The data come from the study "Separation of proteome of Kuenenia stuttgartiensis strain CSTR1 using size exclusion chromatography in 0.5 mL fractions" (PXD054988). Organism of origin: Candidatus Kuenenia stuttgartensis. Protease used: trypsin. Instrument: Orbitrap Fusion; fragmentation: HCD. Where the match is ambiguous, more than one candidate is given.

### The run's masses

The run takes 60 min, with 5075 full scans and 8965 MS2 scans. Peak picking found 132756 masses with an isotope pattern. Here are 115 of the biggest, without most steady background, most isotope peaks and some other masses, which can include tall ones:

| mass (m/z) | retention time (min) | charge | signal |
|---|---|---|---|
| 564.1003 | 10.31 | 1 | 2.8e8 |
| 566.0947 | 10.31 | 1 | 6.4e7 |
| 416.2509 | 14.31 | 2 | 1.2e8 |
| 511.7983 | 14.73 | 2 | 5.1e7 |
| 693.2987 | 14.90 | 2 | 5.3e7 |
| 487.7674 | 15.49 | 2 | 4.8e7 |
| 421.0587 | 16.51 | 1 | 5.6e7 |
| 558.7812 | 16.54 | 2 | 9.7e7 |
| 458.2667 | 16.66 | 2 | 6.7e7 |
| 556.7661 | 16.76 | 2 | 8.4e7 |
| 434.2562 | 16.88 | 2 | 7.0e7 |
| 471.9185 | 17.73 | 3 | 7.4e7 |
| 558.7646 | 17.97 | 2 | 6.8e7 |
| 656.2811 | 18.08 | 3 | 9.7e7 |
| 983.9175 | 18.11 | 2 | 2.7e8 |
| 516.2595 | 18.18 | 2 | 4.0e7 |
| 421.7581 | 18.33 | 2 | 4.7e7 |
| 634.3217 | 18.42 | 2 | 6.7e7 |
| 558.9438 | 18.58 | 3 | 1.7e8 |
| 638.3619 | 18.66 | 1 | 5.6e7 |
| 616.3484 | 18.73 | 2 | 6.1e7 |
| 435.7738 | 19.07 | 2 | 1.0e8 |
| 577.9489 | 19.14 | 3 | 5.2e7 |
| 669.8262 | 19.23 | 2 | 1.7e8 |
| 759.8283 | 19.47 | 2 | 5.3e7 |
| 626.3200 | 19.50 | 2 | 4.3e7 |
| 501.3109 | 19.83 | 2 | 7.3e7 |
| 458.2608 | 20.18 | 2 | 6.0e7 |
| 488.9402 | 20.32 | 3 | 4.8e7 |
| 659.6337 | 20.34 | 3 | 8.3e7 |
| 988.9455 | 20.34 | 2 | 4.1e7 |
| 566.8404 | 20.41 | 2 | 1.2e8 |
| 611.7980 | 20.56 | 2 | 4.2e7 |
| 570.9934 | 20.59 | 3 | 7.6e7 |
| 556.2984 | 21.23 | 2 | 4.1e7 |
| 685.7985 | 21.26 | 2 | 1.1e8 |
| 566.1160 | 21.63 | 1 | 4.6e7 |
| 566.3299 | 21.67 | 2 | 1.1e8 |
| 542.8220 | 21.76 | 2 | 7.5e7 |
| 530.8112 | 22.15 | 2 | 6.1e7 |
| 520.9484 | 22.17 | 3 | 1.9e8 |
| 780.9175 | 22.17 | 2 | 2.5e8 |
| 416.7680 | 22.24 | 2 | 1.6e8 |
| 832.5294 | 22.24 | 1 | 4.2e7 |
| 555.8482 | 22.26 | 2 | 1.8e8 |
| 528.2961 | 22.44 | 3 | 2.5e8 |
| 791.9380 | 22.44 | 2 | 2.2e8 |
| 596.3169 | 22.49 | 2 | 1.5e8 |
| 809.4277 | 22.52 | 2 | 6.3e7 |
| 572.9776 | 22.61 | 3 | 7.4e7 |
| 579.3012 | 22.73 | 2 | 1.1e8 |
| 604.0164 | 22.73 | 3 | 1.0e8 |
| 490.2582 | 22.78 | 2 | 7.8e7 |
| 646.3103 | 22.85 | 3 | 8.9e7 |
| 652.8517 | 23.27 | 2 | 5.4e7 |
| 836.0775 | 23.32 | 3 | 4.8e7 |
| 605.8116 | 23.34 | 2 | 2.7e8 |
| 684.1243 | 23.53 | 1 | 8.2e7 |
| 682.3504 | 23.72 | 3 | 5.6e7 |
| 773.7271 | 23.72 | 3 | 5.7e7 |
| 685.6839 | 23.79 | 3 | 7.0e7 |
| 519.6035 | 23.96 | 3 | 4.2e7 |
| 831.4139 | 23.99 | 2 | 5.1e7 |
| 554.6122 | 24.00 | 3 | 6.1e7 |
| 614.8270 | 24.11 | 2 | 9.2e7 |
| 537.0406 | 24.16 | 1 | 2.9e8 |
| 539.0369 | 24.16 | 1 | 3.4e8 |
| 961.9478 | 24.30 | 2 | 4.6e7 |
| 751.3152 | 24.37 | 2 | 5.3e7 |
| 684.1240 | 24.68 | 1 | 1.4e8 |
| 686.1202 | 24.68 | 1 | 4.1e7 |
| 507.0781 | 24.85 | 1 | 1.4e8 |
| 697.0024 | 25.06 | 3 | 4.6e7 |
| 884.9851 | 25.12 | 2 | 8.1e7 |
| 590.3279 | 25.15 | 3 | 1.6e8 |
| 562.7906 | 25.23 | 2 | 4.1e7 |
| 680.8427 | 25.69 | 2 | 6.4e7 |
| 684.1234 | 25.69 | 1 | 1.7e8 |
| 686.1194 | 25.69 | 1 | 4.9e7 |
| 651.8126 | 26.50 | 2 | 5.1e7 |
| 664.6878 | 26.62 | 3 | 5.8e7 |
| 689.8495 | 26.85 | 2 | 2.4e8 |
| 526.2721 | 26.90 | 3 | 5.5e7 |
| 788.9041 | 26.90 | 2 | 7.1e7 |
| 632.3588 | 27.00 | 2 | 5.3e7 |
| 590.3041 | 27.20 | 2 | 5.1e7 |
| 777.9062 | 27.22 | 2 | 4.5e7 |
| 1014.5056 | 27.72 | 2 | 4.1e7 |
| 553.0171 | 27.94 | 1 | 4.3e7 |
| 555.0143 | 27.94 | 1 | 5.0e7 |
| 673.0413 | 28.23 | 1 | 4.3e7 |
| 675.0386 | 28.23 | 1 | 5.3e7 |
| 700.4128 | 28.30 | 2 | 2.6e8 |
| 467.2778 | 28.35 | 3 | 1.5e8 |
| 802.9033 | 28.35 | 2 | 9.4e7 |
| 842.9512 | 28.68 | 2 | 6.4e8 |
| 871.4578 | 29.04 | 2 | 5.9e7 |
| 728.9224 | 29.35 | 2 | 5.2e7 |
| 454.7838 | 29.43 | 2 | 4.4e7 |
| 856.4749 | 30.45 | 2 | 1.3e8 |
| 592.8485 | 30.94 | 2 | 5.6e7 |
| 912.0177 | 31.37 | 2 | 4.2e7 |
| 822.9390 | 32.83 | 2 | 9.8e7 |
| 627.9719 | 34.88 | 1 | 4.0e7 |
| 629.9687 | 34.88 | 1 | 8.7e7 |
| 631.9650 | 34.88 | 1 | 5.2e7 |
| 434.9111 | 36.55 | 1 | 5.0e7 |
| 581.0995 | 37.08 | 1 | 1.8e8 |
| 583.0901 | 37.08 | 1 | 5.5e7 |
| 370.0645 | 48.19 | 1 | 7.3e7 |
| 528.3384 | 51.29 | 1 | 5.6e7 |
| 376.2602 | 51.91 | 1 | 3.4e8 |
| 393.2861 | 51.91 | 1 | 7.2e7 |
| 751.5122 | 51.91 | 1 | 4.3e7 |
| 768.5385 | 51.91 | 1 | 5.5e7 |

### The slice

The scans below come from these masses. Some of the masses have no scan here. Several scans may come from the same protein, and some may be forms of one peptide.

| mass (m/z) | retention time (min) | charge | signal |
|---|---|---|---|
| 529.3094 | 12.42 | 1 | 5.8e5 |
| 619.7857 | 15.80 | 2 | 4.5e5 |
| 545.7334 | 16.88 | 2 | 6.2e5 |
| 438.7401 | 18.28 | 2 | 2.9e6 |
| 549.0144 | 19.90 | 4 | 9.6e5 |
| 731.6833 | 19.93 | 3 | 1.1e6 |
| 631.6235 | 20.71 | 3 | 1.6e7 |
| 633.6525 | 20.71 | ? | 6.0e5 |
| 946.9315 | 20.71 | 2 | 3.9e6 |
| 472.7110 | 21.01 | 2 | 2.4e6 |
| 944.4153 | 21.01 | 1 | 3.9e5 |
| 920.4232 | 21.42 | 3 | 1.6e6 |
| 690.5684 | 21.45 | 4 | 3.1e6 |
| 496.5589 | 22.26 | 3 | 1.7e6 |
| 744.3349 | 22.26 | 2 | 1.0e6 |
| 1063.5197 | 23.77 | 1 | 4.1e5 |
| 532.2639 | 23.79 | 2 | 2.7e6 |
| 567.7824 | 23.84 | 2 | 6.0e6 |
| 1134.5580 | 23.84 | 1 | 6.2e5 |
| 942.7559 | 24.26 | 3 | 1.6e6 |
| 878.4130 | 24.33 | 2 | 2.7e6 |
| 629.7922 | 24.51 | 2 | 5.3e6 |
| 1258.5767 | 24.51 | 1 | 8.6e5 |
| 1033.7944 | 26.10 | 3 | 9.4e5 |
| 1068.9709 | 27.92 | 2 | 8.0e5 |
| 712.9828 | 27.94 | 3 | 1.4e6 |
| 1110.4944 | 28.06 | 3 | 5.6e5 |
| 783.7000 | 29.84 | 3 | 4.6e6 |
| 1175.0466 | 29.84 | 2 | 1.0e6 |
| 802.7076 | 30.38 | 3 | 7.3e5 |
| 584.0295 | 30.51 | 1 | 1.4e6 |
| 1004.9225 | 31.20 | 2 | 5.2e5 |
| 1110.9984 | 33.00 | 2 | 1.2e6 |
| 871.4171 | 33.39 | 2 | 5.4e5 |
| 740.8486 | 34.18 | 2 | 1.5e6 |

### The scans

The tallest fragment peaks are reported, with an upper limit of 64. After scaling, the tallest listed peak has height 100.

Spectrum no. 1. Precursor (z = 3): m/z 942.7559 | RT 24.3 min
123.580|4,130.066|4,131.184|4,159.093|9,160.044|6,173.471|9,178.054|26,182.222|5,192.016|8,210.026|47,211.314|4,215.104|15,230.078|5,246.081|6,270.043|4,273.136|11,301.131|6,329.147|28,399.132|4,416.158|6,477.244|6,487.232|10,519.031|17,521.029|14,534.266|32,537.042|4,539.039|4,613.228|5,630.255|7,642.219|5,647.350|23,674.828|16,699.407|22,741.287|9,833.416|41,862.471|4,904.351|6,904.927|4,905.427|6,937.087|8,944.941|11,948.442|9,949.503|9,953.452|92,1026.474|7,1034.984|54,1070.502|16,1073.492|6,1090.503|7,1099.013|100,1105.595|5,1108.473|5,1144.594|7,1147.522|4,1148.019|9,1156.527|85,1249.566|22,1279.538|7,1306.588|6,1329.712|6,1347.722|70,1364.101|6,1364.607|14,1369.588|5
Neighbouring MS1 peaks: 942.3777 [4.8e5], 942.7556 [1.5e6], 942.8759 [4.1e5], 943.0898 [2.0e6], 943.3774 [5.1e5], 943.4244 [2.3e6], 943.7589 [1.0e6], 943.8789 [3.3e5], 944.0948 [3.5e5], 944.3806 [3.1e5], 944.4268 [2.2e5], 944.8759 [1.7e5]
What each peak is: 477.244 = y5 | 534.266 = y6 +G | 647.350 = y7 +I | 833.416 = y9 +GE | 948.442 = y10 +D | 1108.473 = y11 +C[+57.0215] | 1279.538 = y13 +GN | 904.927 = y17++ | 953.452 = y18++ +P | 1034.984 = y19++ +Y | 1070.502 = y20++ +A | 1099.013 = y21++ +G | 1156.527 = y22++ +D | 1249.566 = y23++ +W | 1306.588 = y24++ +N | 1364.101 = y25++ +D | 215.104 = b2 +VD | 329.147 = b3 +N | 630.255 = b5 +WD | 944.941 = y18-NH3++ | 1026.474 = y19-NH3++ | 1090.503 = y21-NH3++ | 1147.522 = y22-H2O++ | 1148.019 = y22-NH3++ | 613.228 = b5-NH3 | 741.287 = b7-NH3 | 904.351 = b8-NH3 | 937.087 = p-NH3+++ | 230.078 = internal DN | 273.136 = internal NW-CO | 301.131 = internal NW | 416.158 = internal DNW | 159.093 = immonium W | 905.427 = y17++ iso1 | 1364.607 = y25++ iso1
Leading candidate: VDNWDGAYPRPIYGNC[+57.0215]DGEIGGTSGR
How sure: confident
Protein: Hydrazine synthase subunit alpha (kuste2861, Q1Q0T2, Kuenenia stuttgartiensis)

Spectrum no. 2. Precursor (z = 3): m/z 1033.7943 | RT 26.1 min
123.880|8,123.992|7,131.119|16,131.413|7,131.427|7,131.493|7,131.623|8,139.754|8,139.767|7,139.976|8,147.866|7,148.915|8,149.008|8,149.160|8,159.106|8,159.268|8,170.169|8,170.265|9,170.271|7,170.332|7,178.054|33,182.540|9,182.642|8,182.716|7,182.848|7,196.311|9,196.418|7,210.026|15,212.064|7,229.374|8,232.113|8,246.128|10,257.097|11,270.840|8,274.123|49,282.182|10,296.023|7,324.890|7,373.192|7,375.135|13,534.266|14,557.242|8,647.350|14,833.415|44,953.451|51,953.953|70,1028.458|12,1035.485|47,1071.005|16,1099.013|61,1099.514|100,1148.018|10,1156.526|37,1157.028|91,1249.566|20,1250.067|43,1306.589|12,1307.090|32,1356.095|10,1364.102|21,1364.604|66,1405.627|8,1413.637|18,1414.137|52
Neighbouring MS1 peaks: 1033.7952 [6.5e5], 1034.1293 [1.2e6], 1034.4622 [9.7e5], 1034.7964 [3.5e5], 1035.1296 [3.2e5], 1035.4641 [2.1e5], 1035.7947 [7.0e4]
Relative to scan 1, the neutral mass is about 273.12 Da heavier. Recurring here: scan 1's y7, y9, y18++, y21++, y22++, y23++, y24++ and y25++.
What each peak is: 534.266 = y6 | 647.350 = y7 +I | 833.415 = y9 +GE | 953.451 = y18++ | 1099.013 = y21++ +GAY | 1156.526 = y22++ +D | 1249.566 = y23++ +W | 1306.589 = y24++ +N | 1364.102 = y25++ +D | 1413.637 = y26++ +V | 274.123 = b2 +IC[+57.0215] | 373.192 = b3 +V | 1148.018 = y22-NH3++ | 246.128 = a2 | 375.135 = internal C[+57.0215]VD | 953.953 = y18++ iso1 | 1099.514 = y21++ iso1 | 1157.028 = y22++ iso1 | 1250.067 = y23++ iso1 | 1307.090 = y24++ iso1 | 1364.604 = y25++ iso1 | 1414.137 = y26++ iso1
Leading candidate: IC[+57.0215]VDNWDGAYPRPIYGNC[+57.0215]DGEIGGTSGR
How sure: probable
Protein: Hydrazine synthase subunit alpha (kuste2861, Q1Q0T2, Kuenenia stuttgartiensis)

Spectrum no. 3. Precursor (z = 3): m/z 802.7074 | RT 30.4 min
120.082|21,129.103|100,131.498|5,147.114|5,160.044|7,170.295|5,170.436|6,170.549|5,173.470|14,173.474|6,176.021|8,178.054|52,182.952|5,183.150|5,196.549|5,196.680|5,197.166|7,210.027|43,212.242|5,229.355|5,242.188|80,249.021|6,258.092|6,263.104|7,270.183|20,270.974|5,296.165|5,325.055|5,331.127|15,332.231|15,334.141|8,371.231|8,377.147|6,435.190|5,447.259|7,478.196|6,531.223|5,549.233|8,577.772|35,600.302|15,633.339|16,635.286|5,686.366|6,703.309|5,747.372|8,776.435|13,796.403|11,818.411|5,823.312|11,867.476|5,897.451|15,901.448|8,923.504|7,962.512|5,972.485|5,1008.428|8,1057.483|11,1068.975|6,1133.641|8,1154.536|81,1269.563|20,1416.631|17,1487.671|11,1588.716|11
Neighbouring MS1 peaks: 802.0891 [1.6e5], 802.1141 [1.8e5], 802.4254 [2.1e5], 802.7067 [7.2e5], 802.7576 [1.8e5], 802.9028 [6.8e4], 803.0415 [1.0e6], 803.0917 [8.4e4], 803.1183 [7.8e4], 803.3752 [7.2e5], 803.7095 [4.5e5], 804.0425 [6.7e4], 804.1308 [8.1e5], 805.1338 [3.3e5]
What each peak is: 147.114 = y1 +K | 332.231 = y3 +GK | 447.259 = y4 +D | 633.339 = y5 +W | 796.403 = y6 +Y | 897.451 = y7 +T | 1057.483 = y8 +C[+57.0215] | 1154.536 = y9 +P | 577.772 = y9++ | 1269.563 = y10 +D | 635.286 = y10++ | 1416.631 = y11 +F | 1487.671 = y12 +A | 1588.716 = y13 +T | 1068.975 = y18++ | 270.183 = b2 +[+57.0215]-VL | 371.231 = b3 +T | 600.302 = b5 +ND | 747.372 = b6 +F | 818.411 = b7 +A | 901.448 = b8-H2O | 972.485 = b9-H2O | 129.103 = a1 | 242.188 = a2 | 258.092 = internal PC[+57.0215] | 263.104 = internal DF | 331.127 = internal TND | 334.141 = internal DFA | 377.147 = internal NDF | 435.190 = internal DFAT | 478.196 = internal TNDF | 823.312 = internal PC[+57.0215]TYWD | 120.082 = immonium F
Leading candidate: [+57.0215]-VLTNDFATAFDPC[+57.0215]TYWDGKK
How sure: likely
Protein: Hydrazine synthase subunit alpha (kuste2861, Q1Q0T2, Kuenenia stuttgartiensis), if the peptide is right

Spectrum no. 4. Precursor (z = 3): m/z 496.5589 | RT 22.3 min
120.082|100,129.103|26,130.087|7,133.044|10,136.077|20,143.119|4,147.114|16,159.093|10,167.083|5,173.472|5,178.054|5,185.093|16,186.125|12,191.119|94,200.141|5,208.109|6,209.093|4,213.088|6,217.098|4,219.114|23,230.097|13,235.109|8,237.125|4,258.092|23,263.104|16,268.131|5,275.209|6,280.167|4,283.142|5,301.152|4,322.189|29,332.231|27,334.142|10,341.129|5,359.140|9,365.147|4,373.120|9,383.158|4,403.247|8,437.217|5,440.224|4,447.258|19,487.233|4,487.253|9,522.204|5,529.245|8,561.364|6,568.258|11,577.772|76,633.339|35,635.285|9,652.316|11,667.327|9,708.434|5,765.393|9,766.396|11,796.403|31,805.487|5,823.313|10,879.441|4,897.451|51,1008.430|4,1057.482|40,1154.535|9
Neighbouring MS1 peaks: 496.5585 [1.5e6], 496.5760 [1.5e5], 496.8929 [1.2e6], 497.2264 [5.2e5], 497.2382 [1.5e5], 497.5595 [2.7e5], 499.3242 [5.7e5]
What each peak is: 147.114 = y1 +K | 275.209 = y2 +K | 332.231 = y3 +G | 447.258 = y4 +D | 633.339 = y5 +W | 796.403 = y6 +Y | 897.451 = y7 +T | 1057.482 = y8 +C[+57.0215] | 529.245 = y8++ | 1154.535 = y9 +P | 577.772 = y9++ | 635.285 = y10++ +D | 219.114 = b2 +AF | 334.142 = b3 +D | 129.103 = y1-H2O | 130.087 = y1-NH3 | 879.441 = y7-H2O | 440.224 = y7-H2O++ | 191.119 = a2 | 185.093 = internal DP-CO | 186.125 = internal GK | 213.088 = internal DP | 230.097 = internal PC[+57.0215]-CO | 235.109 = internal FD-CO | 258.092 = internal PC[+57.0215] | 263.104 = internal FD | 301.152 = internal DGK | 341.129 = internal PC[+57.0215]T-H2O | 359.140 = internal PC[+57.0215]T | 373.120 = internal DPC[+57.0215] | 487.233 = internal WDGK | 522.204 = internal PC[+57.0215]TY | 823.313 = internal PC[+57.0215]TYWD | 120.082 = immonium F | 133.044 = immonium C(cam) | 136.077 = immonium Y | 159.093 = immonium W
Leading candidate: AFDPC[+57.0215]TYWDGKK
How sure: confident
Protein: Hydrazine synthase subunit alpha (kuste2861, Q1Q0T2, Kuenenia stuttgartiensis)

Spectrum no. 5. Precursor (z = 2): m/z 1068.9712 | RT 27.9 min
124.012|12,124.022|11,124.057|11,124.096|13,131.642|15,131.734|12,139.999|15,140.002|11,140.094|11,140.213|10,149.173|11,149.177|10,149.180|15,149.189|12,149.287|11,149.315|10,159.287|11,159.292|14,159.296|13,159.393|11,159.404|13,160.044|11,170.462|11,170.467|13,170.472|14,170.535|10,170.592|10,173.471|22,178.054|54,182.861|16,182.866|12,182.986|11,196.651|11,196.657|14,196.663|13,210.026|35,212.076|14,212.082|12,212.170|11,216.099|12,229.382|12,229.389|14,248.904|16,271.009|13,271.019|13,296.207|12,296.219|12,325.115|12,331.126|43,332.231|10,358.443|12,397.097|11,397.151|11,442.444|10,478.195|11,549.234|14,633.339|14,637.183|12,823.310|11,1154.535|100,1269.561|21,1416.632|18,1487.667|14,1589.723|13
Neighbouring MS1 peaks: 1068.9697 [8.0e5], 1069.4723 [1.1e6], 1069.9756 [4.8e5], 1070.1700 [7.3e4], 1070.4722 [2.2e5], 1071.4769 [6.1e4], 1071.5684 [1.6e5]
Compared with scan 4, the neutral mass is about 649.27 Da heavier. The peaks in common include that scan's y3, y5 and y9.
What each peak is: 332.231 = y3 +GKK | 633.339 = y5 +WD | 1154.535 = y9 | 1269.561 = y10 +D | 1416.632 = y11 +F | 1487.667 = y12 +A | 216.099 = b2 +TN | 331.126 = b3 +D | 478.195 = b4 +F | 549.234 = b5 +A | 823.310 = internal PC[+57.0215]TYWD
Leading candidate: TNDFATAFDPC[+57.0215]TYWDGKK
How sure: confident
Protein: Hydrazine synthase subunit alpha (kuste2861, Q1Q0T2, Kuenenia stuttgartiensis)

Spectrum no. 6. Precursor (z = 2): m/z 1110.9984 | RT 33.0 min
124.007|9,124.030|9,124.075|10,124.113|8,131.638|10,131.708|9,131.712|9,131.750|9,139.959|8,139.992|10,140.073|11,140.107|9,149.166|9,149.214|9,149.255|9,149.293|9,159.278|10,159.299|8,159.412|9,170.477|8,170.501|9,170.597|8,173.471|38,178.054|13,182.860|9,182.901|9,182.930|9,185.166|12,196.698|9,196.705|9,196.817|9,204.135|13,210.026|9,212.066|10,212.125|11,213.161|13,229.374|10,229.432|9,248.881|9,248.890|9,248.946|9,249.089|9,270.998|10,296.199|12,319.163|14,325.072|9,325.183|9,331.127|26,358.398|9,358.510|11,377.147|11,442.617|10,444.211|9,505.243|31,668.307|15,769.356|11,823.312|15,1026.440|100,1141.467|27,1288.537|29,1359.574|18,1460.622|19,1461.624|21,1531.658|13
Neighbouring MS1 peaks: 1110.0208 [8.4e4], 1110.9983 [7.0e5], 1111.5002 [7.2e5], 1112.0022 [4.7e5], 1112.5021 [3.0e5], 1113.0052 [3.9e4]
What each peak is: 204.135 = y2 +GK | 319.163 = y3 +D | 505.243 = y4 +W | 668.307 = y5 +Y | 769.356 = y6 +T | 1026.440 = y8 +PC[+57.0215] | 1141.467 = y9 +D | 1288.537 = y10 +F | 1359.574 = y11 +A | 1460.622 = y12 +T | 1531.658 = y13 +A | 213.161 = b2 +VL | 296.199 = b3-H2O | 185.166 = a2 | 331.127 = internal TND | 377.147 = internal NDF | 444.211 = internal LTND | 823.312 = internal PC[+57.0215]TYWD | 1461.624 = y12 iso1
Leading candidate: VLTNDFATAFDPC[+57.0215]TYWDGK
How sure: confident
Protein: Hydrazine synthase subunit alpha (kuste2861, Q1Q0T2, Kuenenia stuttgartiensis)

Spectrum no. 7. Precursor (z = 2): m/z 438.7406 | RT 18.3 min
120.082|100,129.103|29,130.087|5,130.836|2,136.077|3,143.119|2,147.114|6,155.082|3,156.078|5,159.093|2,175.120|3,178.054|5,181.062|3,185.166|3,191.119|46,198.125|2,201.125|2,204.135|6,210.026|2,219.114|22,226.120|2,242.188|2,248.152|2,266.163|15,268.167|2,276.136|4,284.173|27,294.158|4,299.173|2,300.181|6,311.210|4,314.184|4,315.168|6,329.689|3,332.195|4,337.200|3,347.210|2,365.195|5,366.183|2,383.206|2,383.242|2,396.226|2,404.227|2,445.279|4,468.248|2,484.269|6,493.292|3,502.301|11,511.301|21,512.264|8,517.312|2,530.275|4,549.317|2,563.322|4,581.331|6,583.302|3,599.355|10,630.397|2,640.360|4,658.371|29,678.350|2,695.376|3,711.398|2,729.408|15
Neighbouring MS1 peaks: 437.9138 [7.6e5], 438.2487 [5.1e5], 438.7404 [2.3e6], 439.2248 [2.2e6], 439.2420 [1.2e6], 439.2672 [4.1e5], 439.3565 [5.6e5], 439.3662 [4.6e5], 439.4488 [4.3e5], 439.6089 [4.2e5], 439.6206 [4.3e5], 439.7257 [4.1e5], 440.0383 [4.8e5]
What each peak is: 147.114 = y1 +K | 284.173 = y2 +H | 383.242 = y3 +V | 511.301 = y5 +AG | 658.371 = y6 +F | 329.689 = y6++ | 729.408 = y7 +A | 219.114 = b2 +FA | 366.183 = b3 +F | 129.103 = y1-H2O | 130.087 = y1-NH3 | 266.163 = y2-H2O | 191.119 = a2 | 276.136 = internal FAG | 294.158 = internal GVH | 365.195 = internal AGVH | 120.082 = immonium F
Leading candidate: FAFAGVHK
How sure: confident
Protein: Hydrazine synthase subunit alpha (kuste2861, Q1Q0T2, Kuenenia stuttgartiensis)

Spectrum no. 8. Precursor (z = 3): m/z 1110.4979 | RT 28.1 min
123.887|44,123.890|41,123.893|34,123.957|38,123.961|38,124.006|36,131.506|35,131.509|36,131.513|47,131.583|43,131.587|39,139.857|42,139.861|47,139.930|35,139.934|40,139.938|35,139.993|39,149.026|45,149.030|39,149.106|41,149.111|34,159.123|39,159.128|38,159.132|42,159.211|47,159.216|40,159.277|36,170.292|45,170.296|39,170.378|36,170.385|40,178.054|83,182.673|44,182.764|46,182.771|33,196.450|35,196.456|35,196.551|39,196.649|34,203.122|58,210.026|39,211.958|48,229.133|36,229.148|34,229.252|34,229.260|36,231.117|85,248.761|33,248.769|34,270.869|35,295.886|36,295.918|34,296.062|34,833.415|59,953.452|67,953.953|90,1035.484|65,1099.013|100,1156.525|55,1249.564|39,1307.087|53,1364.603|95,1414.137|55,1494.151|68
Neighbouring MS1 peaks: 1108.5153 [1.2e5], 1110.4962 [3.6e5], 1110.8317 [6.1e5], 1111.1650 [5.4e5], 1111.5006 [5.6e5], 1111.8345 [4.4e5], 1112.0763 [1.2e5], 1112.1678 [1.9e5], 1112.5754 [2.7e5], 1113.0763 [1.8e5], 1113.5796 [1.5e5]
Relative to scan 2, the neutral mass is about 230.11 Da heavier. Recurring here: that scan's y9, y18++, y21++, y22++ and y23++.
What each peak is: 833.415 = y9 | 953.452 = y18++ | 1099.013 = y21++ +GAY | 1156.525 = y22++ +D | 1249.564 = y23++ +W | 231.117 = b2 +VM | 203.122 = a2 | 953.953 = y18++ iso1
Leading candidate: VMIC[+57.0215]VDNWDGAYPRPIYGNC[+57.0215]DGEIGGTSGR
How sure: possible
Protein: Hydrazine synthase subunit alpha (kuste2861, Q1Q0T2, Kuenenia stuttgartiensis), if the peptide is right

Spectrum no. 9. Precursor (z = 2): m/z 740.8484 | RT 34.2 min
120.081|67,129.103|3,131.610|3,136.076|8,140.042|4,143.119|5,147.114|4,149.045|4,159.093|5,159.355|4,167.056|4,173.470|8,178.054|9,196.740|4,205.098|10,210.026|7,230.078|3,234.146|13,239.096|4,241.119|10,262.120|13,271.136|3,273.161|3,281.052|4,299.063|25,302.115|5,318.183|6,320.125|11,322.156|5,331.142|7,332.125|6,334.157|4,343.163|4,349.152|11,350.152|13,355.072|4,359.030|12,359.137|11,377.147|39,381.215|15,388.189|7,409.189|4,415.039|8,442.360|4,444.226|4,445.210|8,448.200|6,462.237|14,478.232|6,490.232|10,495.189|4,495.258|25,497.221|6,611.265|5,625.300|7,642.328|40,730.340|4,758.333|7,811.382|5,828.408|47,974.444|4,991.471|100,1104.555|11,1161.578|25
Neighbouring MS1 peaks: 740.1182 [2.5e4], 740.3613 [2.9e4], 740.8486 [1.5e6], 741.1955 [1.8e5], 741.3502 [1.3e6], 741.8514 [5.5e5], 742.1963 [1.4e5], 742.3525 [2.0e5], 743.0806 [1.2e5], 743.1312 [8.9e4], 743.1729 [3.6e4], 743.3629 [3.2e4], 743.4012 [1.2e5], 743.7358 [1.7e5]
What each peak is: 147.114 = y1 +K | 234.146 = y2 +S | 381.215 = y3 +F | 495.258 = y4 +N | 642.328 = y5 +F | 828.408 = y6 +W | 991.471 = y7 +Y | 1104.555 = y8 +I | 1161.578 = y9 +G | 320.125 = b3 +GDF | 377.147 = b4 +G | 490.232 = b5 +I | 129.103 = y1-H2O | 478.232 = y4-NH3 | 625.300 = y5-NH3 | 811.382 = y6-NH3 | 974.444 = y7-NH3 | 302.115 = b3-H2O | 359.137 = b4-H2O | 349.152 = a4 | 462.237 = a5 | 205.098 = internal FG | 262.120 = internal FN | 318.183 = internal FGI | 322.156 = internal YW-CO | 334.157 = internal WF | 350.152 = internal YW | 409.189 = internal FNF | 448.200 = internal WFN | 497.221 = internal YWF | 611.265 = internal YWFN | 120.081 = immonium F | 136.076 = immonium Y | 159.093 = immonium W
Leading candidate: GDFGIYWFNFSK
How sure: confident
Protein: Hydrazine synthase subunit alpha (kuste2861, Q1Q0T2, Kuenenia stuttgartiensis)

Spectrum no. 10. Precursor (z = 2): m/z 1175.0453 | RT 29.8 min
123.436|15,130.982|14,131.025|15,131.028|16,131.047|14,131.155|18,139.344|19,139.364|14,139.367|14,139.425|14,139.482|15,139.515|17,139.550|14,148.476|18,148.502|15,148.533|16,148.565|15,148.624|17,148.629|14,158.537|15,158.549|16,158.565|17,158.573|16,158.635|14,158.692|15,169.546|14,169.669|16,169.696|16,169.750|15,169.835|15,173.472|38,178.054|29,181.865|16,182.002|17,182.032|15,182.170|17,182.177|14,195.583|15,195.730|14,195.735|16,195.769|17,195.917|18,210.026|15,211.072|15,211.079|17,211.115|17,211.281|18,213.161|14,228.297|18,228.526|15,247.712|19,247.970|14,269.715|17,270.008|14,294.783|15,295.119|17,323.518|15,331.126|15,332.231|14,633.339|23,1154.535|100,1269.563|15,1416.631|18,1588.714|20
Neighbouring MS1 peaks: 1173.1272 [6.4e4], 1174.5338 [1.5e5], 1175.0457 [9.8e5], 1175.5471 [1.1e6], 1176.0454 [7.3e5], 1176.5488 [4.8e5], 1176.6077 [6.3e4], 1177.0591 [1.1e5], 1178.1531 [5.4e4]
Compared with scan 6, this peptide measures about 128.09 Da heavier. Shared peaks include that scan's b2. Shifted by that mass: scan 6's y2 to 332.231 (y3 here), y4 to 633.339 (y5 here), y8 to 1154.535 (y9 here), y9 to 1269.563 (y10 here), y10 to 1416.631 (y11 here).
What each peak is: 332.231 = y3 +GKK | 633.339 = y5 +WD | 1154.535 = y9 | 1269.563 = y10 +D | 1416.631 = y11 +F | 1588.714 = y13 +TA | 213.161 = b2 +VL
Leading candidate: VLTNDFATAFDPC[+57.0215]TYWDGKK
How sure: probable
Protein: Hydrazine synthase subunit alpha (kuste2861, Q1Q0T2, Kuenenia stuttgartiensis)

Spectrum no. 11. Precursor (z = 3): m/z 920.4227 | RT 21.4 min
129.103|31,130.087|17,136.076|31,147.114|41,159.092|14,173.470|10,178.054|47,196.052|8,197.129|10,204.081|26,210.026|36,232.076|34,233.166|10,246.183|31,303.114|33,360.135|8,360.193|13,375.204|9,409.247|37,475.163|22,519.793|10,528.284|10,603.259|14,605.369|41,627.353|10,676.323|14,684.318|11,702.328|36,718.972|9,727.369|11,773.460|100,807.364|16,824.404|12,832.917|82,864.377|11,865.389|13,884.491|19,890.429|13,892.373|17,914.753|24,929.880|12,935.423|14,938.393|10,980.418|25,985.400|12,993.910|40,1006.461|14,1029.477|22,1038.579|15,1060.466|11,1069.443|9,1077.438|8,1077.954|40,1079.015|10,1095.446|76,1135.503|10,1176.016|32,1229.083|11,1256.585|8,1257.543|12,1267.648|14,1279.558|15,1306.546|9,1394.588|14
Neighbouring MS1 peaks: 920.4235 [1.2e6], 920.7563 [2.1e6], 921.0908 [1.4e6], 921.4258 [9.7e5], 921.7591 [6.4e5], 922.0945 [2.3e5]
What each peak is: 147.114 = y1 +K | 246.183 = y2 +V | 409.247 = y3 +Y | 605.369 = y5 +PV | 773.460 = y7 +PA | 1038.579 = y9 +HQ | 519.793 = y9++ | 1267.648 = y11 +ND | 727.369 = y12++ +W | 832.917 = y14++ +PN | 890.429 = y15++ +D | 1029.477 = y17++ +YD | 1079.015 = y18++ +V | 1229.083 = y21++ +GDK | 232.076 = b2 +C[+57.0215]A | 303.114 = b3 +A | 360.135 = b4 +G | 475.163 = b5 +D | 603.259 = b6 +K | 702.328 = b7 +V | 865.389 = b8 +Y | 980.418 = b9 +D | 1095.446 = b10 +D | 1306.546 = b12 +PN | 929.880 = b16++ | 993.910 = b17++ +Q | 1077.954 = b19++ +PA | 1176.016 = b21++ +PV | 1257.543 = b22++ +Y | 129.103 = y1-H2O | 130.087 = y1-NH3 | 884.491 = y8-NH3 | 824.404 = y14-NH3++ | 684.318 = b7-H2O | 1077.438 = b10-H2O | 985.400 = b17-NH3++ | 1069.443 = b19-NH3++ | 204.081 = a2 | 914.753 = p-NH3+++ | 197.129 = internal PV | 360.193 = internal PVY | 528.284 = internal PAPVY | 627.353 = internal PAPVYV | 136.076 = immonium Y | 159.092 = immonium W
Leading candidate: C[+57.0215]AAGDKVYDDPNWNDHQPAPVYVK
How sure: confident
Protein: Hydrazine synthase subunit alpha (kuste2861, Q1Q0T2, Kuenenia stuttgartiensis)

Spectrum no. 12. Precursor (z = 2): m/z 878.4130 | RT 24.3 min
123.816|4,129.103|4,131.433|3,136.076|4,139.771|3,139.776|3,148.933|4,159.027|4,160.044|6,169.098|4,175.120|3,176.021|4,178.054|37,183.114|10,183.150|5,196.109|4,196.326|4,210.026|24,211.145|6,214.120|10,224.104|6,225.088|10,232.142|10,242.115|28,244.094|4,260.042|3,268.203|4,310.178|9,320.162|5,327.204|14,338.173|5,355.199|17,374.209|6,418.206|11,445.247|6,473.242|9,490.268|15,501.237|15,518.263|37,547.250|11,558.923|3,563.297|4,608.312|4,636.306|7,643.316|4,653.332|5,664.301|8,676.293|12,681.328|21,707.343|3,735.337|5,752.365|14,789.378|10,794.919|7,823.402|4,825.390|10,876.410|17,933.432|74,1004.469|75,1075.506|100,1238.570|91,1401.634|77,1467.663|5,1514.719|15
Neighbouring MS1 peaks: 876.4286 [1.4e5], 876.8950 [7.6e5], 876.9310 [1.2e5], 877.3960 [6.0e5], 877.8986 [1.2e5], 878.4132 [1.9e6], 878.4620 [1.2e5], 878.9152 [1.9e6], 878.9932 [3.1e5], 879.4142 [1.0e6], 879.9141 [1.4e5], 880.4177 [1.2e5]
What each peak is: 175.120 = y1 +R | 232.142 = y2 +G | 418.206 = y4 +GE | 547.250 = y5 +E | 676.293 = y6 +E | 789.378 = y7 +I | 876.410 = y8 +S | 933.432 = y9 +G | 1004.469 = y10 +A | 1075.506 = y11 +A | 1238.570 = y12 +Y | 1401.634 = y13 +Y | 1514.719 = y14 +I | 242.115 = b2 +[+57.0215]-SP | 355.199 = b3 +I | 518.263 = b4 +Y | 681.328 = b5 +Y | 752.365 = b6 +A | 823.402 = b7 +A | 224.104 = b2-H2O | 214.120 = a2 | 327.204 = a3 | 490.268 = a4 | 653.332 = a5 | 183.150 = internal PI-CO | 211.145 = internal PI | 244.094 = internal GEG | 374.209 = internal PIY | 608.312 = internal PIYYA | 136.076 = immonium Y
Leading candidate: [+57.0215]-SPIYYAAGSIEEGEGR
How sure: possible
Protein: Hydrazine synthase subunit alpha (kuste2861, Q1Q0T2, Kuenenia stuttgartiensis), if the peptide is right

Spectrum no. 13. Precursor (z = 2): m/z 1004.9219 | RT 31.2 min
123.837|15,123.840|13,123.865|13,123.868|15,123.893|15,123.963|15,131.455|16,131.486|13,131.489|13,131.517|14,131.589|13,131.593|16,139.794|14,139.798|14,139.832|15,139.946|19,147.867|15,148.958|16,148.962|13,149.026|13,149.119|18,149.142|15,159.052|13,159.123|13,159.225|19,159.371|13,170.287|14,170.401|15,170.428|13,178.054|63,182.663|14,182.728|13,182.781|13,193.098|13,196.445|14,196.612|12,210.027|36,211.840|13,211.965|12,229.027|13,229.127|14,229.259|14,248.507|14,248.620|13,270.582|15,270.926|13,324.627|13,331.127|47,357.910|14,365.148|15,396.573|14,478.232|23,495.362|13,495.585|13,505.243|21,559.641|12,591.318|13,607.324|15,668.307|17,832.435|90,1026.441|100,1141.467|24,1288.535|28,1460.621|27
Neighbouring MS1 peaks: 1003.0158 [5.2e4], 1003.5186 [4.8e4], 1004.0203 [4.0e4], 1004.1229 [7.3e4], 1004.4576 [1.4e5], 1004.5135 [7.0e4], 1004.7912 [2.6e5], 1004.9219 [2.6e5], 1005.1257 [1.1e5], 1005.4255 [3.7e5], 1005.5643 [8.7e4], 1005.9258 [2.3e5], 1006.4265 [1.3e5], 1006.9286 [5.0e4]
Against scan 5, this peptide measures about 128.10 Da lighter. Shared peaks include scan 5's b3. Shifted by that mass: scan 5's y5 to 505.243 (y4 here), y9 to 1026.441 (y8 here), y10 to 1141.467 (y9 here), y11 to 1288.535 (y10 here).
What each peak is: 505.243 = y4 | 668.307 = y5 +Y | 1026.441 = y8 +PC[+57.0215]T | 1141.467 = y9 +D | 1288.535 = y10 +F | 1460.621 = y12 +TA | 331.127 = b3 +TND
Leading candidate: TNDFATAFDPC[+57.0215]TYWDGK
How sure: probable
Protein: Hydrazine synthase subunit alpha (kuste2861, Q1Q0T2, Kuenenia stuttgartiensis)

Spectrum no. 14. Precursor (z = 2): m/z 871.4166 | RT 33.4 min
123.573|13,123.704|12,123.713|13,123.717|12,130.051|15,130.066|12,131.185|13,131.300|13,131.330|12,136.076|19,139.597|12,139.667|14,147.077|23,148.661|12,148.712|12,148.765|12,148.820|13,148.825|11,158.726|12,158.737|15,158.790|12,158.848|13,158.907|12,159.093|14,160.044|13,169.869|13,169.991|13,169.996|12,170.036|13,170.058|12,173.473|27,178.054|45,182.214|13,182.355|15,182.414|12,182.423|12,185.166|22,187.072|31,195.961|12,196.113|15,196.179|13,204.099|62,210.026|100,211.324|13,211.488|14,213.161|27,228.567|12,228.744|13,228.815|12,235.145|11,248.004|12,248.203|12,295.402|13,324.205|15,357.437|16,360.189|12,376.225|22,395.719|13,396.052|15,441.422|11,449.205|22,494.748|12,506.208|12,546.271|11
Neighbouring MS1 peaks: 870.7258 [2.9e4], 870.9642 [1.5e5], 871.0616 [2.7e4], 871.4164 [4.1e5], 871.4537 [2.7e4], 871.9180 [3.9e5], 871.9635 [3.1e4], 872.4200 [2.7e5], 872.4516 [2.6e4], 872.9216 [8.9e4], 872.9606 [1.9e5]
What each peak is: 147.077 = y1 +Q | 204.099 = y2 +G | 360.189 = y4 +GV | 546.271 = y5 +W | 213.161 = b2 +IV | 376.225 = b3 +Y | 130.051 = y1-NH3 | 187.072 = y2-NH3 | 185.166 = a2 | 506.208 = internal PYMN | 136.076 = immonium Y | 159.093 = immonium W
Leading candidate: IVYVESPYMNWGVGQ
How sure: likely
Protein: Hydrazine synthase subunit alpha (kuste2861, Q1Q0T2, Kuenenia stuttgartiensis), if the peptide is right

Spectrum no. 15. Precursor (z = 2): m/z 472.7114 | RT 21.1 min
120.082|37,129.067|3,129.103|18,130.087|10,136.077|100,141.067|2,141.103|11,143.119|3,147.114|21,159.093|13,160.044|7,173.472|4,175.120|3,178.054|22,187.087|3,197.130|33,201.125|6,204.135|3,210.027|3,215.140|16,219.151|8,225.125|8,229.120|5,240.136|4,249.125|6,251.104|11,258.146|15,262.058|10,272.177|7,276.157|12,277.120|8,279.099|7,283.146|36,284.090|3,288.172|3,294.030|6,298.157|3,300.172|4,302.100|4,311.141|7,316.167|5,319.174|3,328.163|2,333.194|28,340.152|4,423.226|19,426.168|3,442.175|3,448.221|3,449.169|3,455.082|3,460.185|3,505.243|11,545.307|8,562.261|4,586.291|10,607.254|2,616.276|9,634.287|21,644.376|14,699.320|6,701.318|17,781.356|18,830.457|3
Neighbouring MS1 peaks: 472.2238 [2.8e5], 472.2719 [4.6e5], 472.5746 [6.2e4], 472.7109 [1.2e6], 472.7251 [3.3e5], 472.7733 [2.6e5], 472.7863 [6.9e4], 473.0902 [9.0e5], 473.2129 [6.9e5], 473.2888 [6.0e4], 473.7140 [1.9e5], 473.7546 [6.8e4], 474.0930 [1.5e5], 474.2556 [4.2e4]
What each peak is: 147.114 = y1 +K | 333.194 = y2 +W | 448.221 = y3 +D | 505.243 = y4 +G | 634.287 = y5 +E | 781.356 = y6 +F | 311.141 = b2 +YF | 129.103 = y1-H2O | 130.087 = y1-NH3 | 316.167 = y2-NH3 | 616.276 = y5-H2O | 283.146 = a2 | 249.125 = internal FE-CO | 277.120 = internal FE | 284.090 = internal EGD-H2O | 302.100 = internal EGD | 449.169 = internal FEGD | 120.082 = immonium F | 136.077 = immonium Y | 159.093 = immonium W
Leading candidate: YFEGDWK
How sure: confident
Protein: Hydrazine synthase subunit alpha (kuste2861, Q1Q0T2, Kuenenia stuttgartiensis)

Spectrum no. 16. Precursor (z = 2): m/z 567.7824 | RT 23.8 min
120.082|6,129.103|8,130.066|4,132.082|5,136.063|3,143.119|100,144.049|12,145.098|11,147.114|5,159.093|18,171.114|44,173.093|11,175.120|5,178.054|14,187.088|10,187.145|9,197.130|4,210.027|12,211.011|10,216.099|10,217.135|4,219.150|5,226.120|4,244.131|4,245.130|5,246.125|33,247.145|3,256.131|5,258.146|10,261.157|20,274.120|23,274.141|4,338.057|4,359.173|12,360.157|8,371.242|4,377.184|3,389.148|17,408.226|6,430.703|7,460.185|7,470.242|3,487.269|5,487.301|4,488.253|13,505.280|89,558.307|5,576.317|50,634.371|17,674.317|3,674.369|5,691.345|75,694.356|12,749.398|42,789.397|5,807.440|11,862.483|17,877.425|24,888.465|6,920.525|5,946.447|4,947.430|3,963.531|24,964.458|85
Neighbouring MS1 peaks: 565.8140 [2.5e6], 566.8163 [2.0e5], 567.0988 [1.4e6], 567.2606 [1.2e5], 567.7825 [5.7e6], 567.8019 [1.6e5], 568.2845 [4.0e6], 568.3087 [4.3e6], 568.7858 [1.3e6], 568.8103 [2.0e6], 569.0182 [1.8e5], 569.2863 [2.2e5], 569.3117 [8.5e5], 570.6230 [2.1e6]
What each peak is: 147.114 = y1 +K | 261.157 = y2 +N | 408.226 = y3 +F | 505.280 = y4 +P | 576.317 = y5 +A | 691.345 = y6 +D | 877.425 = y7 +W | 964.458 = y8 +S | 171.114 = b2 +AV | 258.146 = b3 +S | 129.103 = y1-H2O | 244.131 = y2-NH3 | 487.269 = y4-H2O | 488.253 = y4-NH3 | 674.317 = y6-NH3 | 430.703 = y7-NH3++ | 946.447 = y8-H2O | 947.430 = y8-NH3 | 143.119 = a2 | 217.135 = internal PF-CO | 245.130 = internal PF | 246.125 = internal SW-CO | 274.120 = internal SW | 359.173 = internal PFN | 389.148 = internal SWD | 460.185 = internal SWDA | 120.082 = immonium F | 159.093 = immonium W
Leading candidate: AVSWDAPFNK
How sure: confident
Protein: Hydrazine synthase subunit alpha (kuste2861, Q1Q0T2, Kuenenia stuttgartiensis)

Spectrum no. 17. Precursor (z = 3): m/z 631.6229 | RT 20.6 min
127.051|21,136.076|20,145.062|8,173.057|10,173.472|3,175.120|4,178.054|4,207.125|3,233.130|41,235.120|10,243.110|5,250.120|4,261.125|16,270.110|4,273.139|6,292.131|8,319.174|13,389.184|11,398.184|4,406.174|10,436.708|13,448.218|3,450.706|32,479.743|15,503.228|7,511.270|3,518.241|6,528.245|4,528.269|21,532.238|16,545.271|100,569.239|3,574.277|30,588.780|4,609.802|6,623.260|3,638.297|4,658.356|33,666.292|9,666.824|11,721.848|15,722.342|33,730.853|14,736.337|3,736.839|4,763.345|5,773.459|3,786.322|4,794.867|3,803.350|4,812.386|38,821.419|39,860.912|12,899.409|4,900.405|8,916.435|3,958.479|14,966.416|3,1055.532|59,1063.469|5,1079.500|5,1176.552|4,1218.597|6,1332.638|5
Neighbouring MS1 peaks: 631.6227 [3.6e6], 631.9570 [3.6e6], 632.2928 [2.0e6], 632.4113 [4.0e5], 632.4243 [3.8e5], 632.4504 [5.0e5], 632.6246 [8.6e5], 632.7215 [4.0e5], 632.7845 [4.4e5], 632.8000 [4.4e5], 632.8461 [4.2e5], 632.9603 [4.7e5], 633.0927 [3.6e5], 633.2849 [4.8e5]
What each peak is: 175.120 = y1 +R | 319.174 = y3 +GS | 448.218 = y4 +E | 545.271 = y5 +P | 273.139 = y5++ | 658.356 = y6 +I | 821.419 = y7 +Y | 958.479 = y8 +H | 479.743 = y8++ | 1055.532 = y9 +P | 528.269 = y9++ | 1218.597 = y10 +Y | 609.802 = y10++ | 1332.638 = y11 +N | 666.824 = y11++ | 730.853 = y12++ +Q | 812.386 = y13++ +Y | 860.912 = y14++ +P | 574.277 = y14+++ | 173.057 = b2 +GD | 270.110 = b3 +P | 528.245 = y5-NH3 | 721.848 = y12-H2O++ | 722.342 = y12-NH3++ | 666.292 = b11-NH3++ | 145.062 = a2 | 207.125 = internal PH-CO | 233.130 = internal PY-CO | 235.120 = internal PH | 243.110 = internal QN | 261.125 = internal PY | 292.131 = internal YQ | 389.184 = internal PYQ | 398.184 = internal YPH | 406.174 = internal YQN | 503.228 = internal PYQN | 511.270 = internal PHYI | 569.239 = internal YQNY | 763.345 = internal PYQNYP | 136.076 = immonium Y
Leading candidate: GDPYQNYPHYIPEGSR
How sure: confident
Protein: Hydrazine synthase subunit alpha (kuste2861, Q1Q0T2, Kuenenia stuttgartiensis)

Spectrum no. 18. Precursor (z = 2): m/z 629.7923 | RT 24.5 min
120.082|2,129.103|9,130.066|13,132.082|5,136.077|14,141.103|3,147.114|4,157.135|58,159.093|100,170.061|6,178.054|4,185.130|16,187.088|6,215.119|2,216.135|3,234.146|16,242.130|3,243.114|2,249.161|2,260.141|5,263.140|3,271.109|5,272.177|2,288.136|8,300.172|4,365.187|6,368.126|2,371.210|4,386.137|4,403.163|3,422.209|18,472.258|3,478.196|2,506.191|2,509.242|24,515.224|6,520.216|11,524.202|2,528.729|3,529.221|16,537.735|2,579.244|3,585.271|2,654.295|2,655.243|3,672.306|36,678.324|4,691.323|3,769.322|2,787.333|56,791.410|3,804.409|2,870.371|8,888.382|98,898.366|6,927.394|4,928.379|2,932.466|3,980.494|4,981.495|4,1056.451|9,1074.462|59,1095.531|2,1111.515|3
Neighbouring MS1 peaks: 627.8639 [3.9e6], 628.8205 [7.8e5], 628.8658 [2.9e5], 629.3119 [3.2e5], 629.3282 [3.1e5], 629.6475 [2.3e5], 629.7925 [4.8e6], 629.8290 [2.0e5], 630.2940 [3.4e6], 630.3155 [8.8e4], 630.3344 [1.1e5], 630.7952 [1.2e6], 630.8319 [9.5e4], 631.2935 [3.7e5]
What each peak is: 147.114 = y1 +K | 234.146 = y2 +S | 365.187 = y3 +M | 422.209 = y4 +G | 509.242 = y5 +S | 672.306 = y6 +Y | 787.333 = y7 +D | 888.382 = y8 +T | 1074.462 = y9 +W | 537.735 = y9++ | 185.130 = b2 +AL | 371.210 = b3 +W | 472.258 = b4 +T | 129.103 = y1-H2O | 216.135 = y2-H2O | 654.295 = y6-H2O | 769.322 = y7-H2O | 870.371 = y8-H2O | 1056.451 = y9-H2O | 528.729 = y9-H2O++ | 529.221 = y9-NH3++ | 585.271 = y10-H2O++ | 157.135 = a2 | 260.141 = internal WT-CO | 272.177 = internal LW-CO | 288.136 = internal WT | 300.172 = internal LW | 403.163 = internal WTD | 136.077 = immonium Y | 159.093 = immonium W
Leading candidate: ALWTDYSGMSK
How sure: confident
Protein: Hydrazine synthase subunit alpha (kuste2861, Q1Q0T2, Kuenenia stuttgartiensis)

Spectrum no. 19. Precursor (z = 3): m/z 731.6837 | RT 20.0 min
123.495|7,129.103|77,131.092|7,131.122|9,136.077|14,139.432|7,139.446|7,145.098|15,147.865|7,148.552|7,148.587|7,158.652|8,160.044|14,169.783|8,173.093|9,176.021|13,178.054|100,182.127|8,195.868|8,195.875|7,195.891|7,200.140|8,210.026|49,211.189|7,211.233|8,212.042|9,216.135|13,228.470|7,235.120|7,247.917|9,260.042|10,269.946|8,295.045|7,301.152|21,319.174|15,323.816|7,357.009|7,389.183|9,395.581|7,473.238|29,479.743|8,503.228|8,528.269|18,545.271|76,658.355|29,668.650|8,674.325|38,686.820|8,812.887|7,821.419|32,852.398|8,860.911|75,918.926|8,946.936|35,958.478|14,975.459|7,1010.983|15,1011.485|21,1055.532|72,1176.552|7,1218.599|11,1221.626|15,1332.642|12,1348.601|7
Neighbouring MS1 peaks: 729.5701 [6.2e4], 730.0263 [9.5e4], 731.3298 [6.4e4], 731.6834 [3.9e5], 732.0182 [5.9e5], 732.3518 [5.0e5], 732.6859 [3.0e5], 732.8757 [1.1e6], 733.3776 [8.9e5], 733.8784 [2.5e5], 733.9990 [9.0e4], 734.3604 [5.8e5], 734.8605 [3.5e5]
Relative to scan 17, this peptide measures about 300.18 Da heavier. Recurring here: that scan's y7, y8, y8++, y9, y9++, y10, y11 and y14++. Moved by the same mass, divided by the ion's charge: that scan's b2 to 473.238 (b5 here), y14+++ to 674.325 (y17+++ here).
What each peak is: 319.174 = y3 +GSR | 545.271 = y5 +PE | 658.355 = y6 +I | 821.419 = y7 +Y | 958.478 = y8 +H | 479.743 = y8++ | 1055.532 = y9 +P | 528.269 = y9++ | 1218.599 = y10 +Y | 1332.642 = y11 +N | 860.911 = y14++ +PYQ | 946.936 = y16++ +GD | 1010.983 = y17++ +K | 674.325 = y17+++ | 173.093 = b2 +TA | 473.238 = b5 +KGD | 975.459 = b9 | 686.820 = b12++ +YPH | 852.398 = y14-NH3++ | 145.098 = a2 | 200.140 = internal AK | 235.120 = internal PH | 301.152 = internal KGD | 389.183 = internal PYQ | 503.228 = internal PYQN | 136.077 = immonium Y | 1011.485 = y17++ iso1
Leading candidate: TAKGDPYQNYPHYIPEGSR
How sure: confident
Protein: Hydrazine synthase subunit alpha (kuste2861, Q1Q0T2, Kuenenia stuttgartiensis)

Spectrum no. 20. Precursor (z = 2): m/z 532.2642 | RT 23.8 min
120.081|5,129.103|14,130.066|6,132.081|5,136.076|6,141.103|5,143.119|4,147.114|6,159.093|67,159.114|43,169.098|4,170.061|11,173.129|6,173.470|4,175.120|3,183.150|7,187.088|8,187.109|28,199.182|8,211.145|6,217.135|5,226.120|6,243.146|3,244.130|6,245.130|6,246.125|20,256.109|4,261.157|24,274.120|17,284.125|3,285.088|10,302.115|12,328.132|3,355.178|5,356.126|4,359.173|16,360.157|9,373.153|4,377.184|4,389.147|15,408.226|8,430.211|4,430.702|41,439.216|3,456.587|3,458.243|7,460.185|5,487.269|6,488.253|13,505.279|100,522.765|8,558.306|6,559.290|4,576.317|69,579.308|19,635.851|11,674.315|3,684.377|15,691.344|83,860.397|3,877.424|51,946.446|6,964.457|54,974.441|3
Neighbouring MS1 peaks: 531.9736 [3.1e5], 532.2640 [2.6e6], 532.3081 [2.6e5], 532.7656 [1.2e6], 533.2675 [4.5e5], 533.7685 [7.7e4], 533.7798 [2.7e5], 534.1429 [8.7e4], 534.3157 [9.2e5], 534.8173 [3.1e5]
Relative to scan 16, this peptide measures about 71.04 Da lighter. Shared peaks include that scan's y1, y2, y3, y4, y5, y6, y7 and y8. Shifted by that mass: scan 16's b3 to 187.109 (b2 here).
What each peak is: 147.114 = y1 +K | 261.157 = y2 +N | 408.226 = y3 +F | 505.279 = y4 +P | 576.317 = y5 +A | 691.344 = y6 +D | 877.424 = y7 +W | 439.216 = y7++ | 964.457 = y8 +S | 187.109 = b2 +VS | 129.103 = y1-H2O | 243.146 = y2-H2O | 244.130 = y2-NH3 | 487.269 = y4-H2O | 488.253 = y4-NH3 | 559.290 = y5-NH3 | 674.315 = y6-NH3 | 860.397 = y7-NH3 | 430.211 = y7-H2O++ | 430.702 = y7-NH3++ | 946.446 = y8-H2O | 169.098 = b2-H2O | 355.178 = b3-H2O | 159.114 = a2 | 217.135 = internal PF-CO | 245.130 = internal PF | 246.125 = internal SW-CO | 256.109 = internal SW-H2O | 274.120 = internal SW | 284.125 = internal DAP | 302.115 = internal WD | 359.173 = internal PFN | 373.153 = internal WDA | 389.147 = internal SWD | 460.185 = internal SWDA | 120.081 = immonium F | 159.093 = immonium W
Leading candidate: VSWDAPFNK
How sure: confident
Protein: Hydrazine synthase subunit alpha (kuste2861, Q1Q0T2, Kuenenia stuttgartiensis)

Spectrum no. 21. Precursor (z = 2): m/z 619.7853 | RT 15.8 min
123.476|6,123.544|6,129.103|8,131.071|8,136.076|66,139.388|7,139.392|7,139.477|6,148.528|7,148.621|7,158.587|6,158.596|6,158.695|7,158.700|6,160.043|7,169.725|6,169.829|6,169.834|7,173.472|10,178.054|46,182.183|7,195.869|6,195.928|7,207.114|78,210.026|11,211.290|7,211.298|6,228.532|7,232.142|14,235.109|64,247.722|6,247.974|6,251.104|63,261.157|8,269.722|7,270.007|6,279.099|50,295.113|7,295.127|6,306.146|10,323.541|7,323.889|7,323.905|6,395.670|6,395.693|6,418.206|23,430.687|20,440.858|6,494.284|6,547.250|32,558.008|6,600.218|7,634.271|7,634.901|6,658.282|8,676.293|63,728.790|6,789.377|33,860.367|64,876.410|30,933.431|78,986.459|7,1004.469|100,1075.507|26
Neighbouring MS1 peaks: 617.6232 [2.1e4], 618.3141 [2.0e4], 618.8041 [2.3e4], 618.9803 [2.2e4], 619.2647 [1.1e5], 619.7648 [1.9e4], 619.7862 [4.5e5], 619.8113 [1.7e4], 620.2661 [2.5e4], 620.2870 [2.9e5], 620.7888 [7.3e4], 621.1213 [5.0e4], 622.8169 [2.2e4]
What each peak is: 232.142 = y2 +GR | 418.206 = y4 +GE | 547.250 = y5 +E | 676.293 = y6 +E | 789.377 = y7 +I | 876.410 = y8 +S | 933.431 = y9 +G | 1004.469 = y10 +A | 1075.507 = y11 +A | 235.109 = b2 +YA | 306.146 = b3 +A | 658.282 = y6-H2O | 986.459 = y10-H2O | 207.114 = a2 | 136.076 = immonium Y
Leading candidate: YAAGSIEEGEGR
How sure: confident
Protein: Hydrazine synthase subunit alpha (kuste2861, Q1Q0T2, Kuenenia stuttgartiensis)

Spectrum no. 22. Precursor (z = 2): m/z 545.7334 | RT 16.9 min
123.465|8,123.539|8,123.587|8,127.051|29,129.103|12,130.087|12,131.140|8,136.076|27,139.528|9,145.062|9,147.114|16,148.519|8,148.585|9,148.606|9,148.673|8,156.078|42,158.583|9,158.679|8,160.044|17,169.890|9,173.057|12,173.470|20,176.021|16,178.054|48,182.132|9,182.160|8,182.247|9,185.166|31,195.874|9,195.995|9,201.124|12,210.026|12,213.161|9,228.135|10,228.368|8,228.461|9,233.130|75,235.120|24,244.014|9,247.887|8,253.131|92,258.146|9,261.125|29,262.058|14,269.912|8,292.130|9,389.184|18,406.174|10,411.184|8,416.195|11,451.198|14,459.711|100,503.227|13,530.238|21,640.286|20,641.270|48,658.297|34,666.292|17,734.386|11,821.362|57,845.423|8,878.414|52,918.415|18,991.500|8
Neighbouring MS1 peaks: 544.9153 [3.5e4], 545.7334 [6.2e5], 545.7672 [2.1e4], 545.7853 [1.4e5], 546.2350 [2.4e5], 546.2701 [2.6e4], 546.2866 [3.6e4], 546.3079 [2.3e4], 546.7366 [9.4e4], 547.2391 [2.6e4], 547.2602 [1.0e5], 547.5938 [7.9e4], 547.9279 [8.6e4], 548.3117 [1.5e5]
Against scan 17, the neutral mass is about 802.39 Da lighter. Shared peaks include that scan's b2. Shifted by that mass, divided by the ion's charge: that scan's y9 to 253.131 (y2 here), y10 to 416.195 (y3 here), y11 to 530.238 (y4 here), y13++ to 411.184 (y6++ here), y14++ to 459.711 (y7++ here).
What each peak is: 156.078 = y1 +H | 253.131 = y2 +P | 416.195 = y3 +Y | 530.238 = y4 +N | 658.297 = y5 +Q | 821.362 = y6 +Y | 411.184 = y6++ | 918.415 = y7 +P | 459.711 = y7++ | 173.057 = b2 +GD | 235.120 = y2-H2O | 641.270 = y5-NH3 | 451.198 = y7-NH3++ | 145.062 = a2 | 389.184 = internal PYQ | 406.174 = internal YQN | 503.227 = internal PYQN | 666.292 = internal PYQNY | 136.076 = immonium Y
Leading candidate: GDPYQNYPH
How sure: confident
Protein: Hydrazine synthase subunit alpha (kuste2861, Q1Q0T2, Kuenenia stuttgartiensis)

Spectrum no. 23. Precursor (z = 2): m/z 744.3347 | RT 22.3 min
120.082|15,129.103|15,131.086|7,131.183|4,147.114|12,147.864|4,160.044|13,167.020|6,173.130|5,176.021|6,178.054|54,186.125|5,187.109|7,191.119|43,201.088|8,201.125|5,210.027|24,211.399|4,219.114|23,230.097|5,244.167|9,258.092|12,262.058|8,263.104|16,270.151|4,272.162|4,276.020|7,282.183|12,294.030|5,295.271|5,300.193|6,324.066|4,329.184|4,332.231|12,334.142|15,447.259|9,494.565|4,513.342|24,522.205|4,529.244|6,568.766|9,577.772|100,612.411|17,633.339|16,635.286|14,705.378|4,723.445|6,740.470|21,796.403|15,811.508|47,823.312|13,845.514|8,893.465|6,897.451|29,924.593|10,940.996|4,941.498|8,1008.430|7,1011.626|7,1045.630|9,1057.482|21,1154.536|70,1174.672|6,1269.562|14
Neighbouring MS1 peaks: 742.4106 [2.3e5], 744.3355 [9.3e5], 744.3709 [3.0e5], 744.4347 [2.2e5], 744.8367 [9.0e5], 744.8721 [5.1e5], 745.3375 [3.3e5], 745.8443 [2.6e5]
Same neutral mass as scan 4, in a different charge state and at about the same time. Shared peaks include scan 4's y5, y6, y7, y8, y8++, y9, y9++ and y10++.
What each peak is: 147.114 = y1 +K | 332.231 = y3 +GK | 447.259 = y4 +D | 633.339 = y5 +W | 796.403 = y6 +Y | 897.451 = y7 +T | 1057.482 = y8 +C[+57.0215] | 529.244 = y8++ | 1154.536 = y9 +P | 577.772 = y9++ | 1269.562 = y10 +D | 635.286 = y10++ | 219.114 = b2 +AF | 334.142 = b3 +D | 129.103 = y1-H2O | 568.766 = y9-H2O++ | 191.119 = a2 | 186.125 = internal GK | 230.097 = internal PC[+57.0215]-CO | 258.092 = internal PC[+57.0215] | 263.104 = internal FD | 522.205 = internal PC[+57.0215]TY | 823.312 = internal PC[+57.0215]TYWD | 120.082 = immonium F
Leading candidate: AFDPC[+57.0215]TYWDGKK
How sure: confident
Protein: Hydrazine synthase subunit alpha (kuste2861, Q1Q0T2, Kuenenia stuttgartiensis)

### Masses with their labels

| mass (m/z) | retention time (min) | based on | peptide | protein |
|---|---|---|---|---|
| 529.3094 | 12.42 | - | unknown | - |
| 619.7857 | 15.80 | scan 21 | YAAGSIEEGEGR | kuste2861 |
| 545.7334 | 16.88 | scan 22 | GDPYQNYPH | kuste2861 |
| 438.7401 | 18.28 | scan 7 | FAFAGVHK | kuste2861 |
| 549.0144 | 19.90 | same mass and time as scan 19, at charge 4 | TAKGDPYQNYPHYIPEGSR | kuste2861 |
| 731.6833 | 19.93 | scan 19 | TAKGDPYQNYPHYIPEGSR | kuste2861 |
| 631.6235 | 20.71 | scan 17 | GDPYQNYPHYIPEGSR | kuste2861 |
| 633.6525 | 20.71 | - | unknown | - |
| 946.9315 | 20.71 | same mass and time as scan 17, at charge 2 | GDPYQNYPHYIPEGSR | kuste2861 |
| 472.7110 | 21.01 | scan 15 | YFEGDWK | kuste2861 |
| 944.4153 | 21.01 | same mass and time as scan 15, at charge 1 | YFEGDWK | kuste2861 |
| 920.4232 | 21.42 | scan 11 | C[+57.0215]AAGDKVYDDPNWNDHQPAPVYVK | kuste2861 |
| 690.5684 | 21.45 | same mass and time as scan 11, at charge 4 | C[+57.0215]AAGDKVYDDPNWNDHQPAPVYVK | kuste2861 |
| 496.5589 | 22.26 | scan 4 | AFDPC[+57.0215]TYWDGKK | kuste2861 |
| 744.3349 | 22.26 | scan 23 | AFDPC[+57.0215]TYWDGKK | kuste2861 |
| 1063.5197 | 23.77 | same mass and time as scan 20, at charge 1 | VSWDAPFNK | kuste2861 |
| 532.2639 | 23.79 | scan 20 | VSWDAPFNK | kuste2861 |
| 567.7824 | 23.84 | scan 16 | AVSWDAPFNK | kuste2861 |
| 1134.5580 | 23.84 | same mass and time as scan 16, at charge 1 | AVSWDAPFNK | kuste2861 |
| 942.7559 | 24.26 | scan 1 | VDNWDGAYPRPIYGNC[+57.0215]DGEIGGTSGR | kuste2861 |
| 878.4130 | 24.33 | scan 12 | [+57.0215]-SPIYYAAGSIEEGEGR (uncertain) | kuste2861, if the peptide is right |
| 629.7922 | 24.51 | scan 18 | ALWTDYSGMSK | kuste2861 |
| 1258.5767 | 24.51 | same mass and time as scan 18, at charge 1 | ALWTDYSGMSK | kuste2861 |
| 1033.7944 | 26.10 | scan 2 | IC[+57.0215]VDNWDGAYPRPIYGNC[+57.0215]DGEIGGTSGR | kuste2861 |
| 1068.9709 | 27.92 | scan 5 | TNDFATAFDPC[+57.0215]TYWDGKK | kuste2861 |
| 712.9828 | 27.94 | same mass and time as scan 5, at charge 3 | TNDFATAFDPC[+57.0215]TYWDGKK | kuste2861 |
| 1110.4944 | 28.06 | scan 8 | VMIC[+57.0215]VDNWDGAYPRPIYGNC[+57.0215]DGEIGGTSGR (uncertain) | kuste2861, if the peptide is right |
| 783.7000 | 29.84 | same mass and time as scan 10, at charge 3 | VLTNDFATAFDPC[+57.0215]TYWDGKK | kuste2861 |
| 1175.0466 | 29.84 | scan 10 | VLTNDFATAFDPC[+57.0215]TYWDGKK | kuste2861 |
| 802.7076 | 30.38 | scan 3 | [+57.0215]-VLTNDFATAFDPC[+57.0215]TYWDGKK (uncertain) | kuste2861, if the peptide is right |
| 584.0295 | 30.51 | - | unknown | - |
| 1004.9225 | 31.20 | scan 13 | TNDFATAFDPC[+57.0215]TYWDGK | kuste2861 |
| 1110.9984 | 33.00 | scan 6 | VLTNDFATAFDPC[+57.0215]TYWDGK | kuste2861 |
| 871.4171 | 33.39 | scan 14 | IVYVESPYMNWGVGQ (uncertain) | kuste2861, if the peptide is right |
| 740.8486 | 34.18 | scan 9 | GDFGIYWFNFSK | kuste2861 |

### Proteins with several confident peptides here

- Scans 1, 2, 4, 5, 6, 7, 9, 10, 11, 13, 15, 16, 17, 18, 19, 20, 21, 22 and 23: 18 peptides of Hydrazine synthase subunit alpha (kuste2861, Q1Q0T2, Kuenenia stuttgartiensis). These scans cover residues 40-50, 67-85, 98-125, 158-169, 176-182, 286-313, 342-351 and 383-418 of its 809 residues. Scans 3, 8, 12 and 14 may belong here too.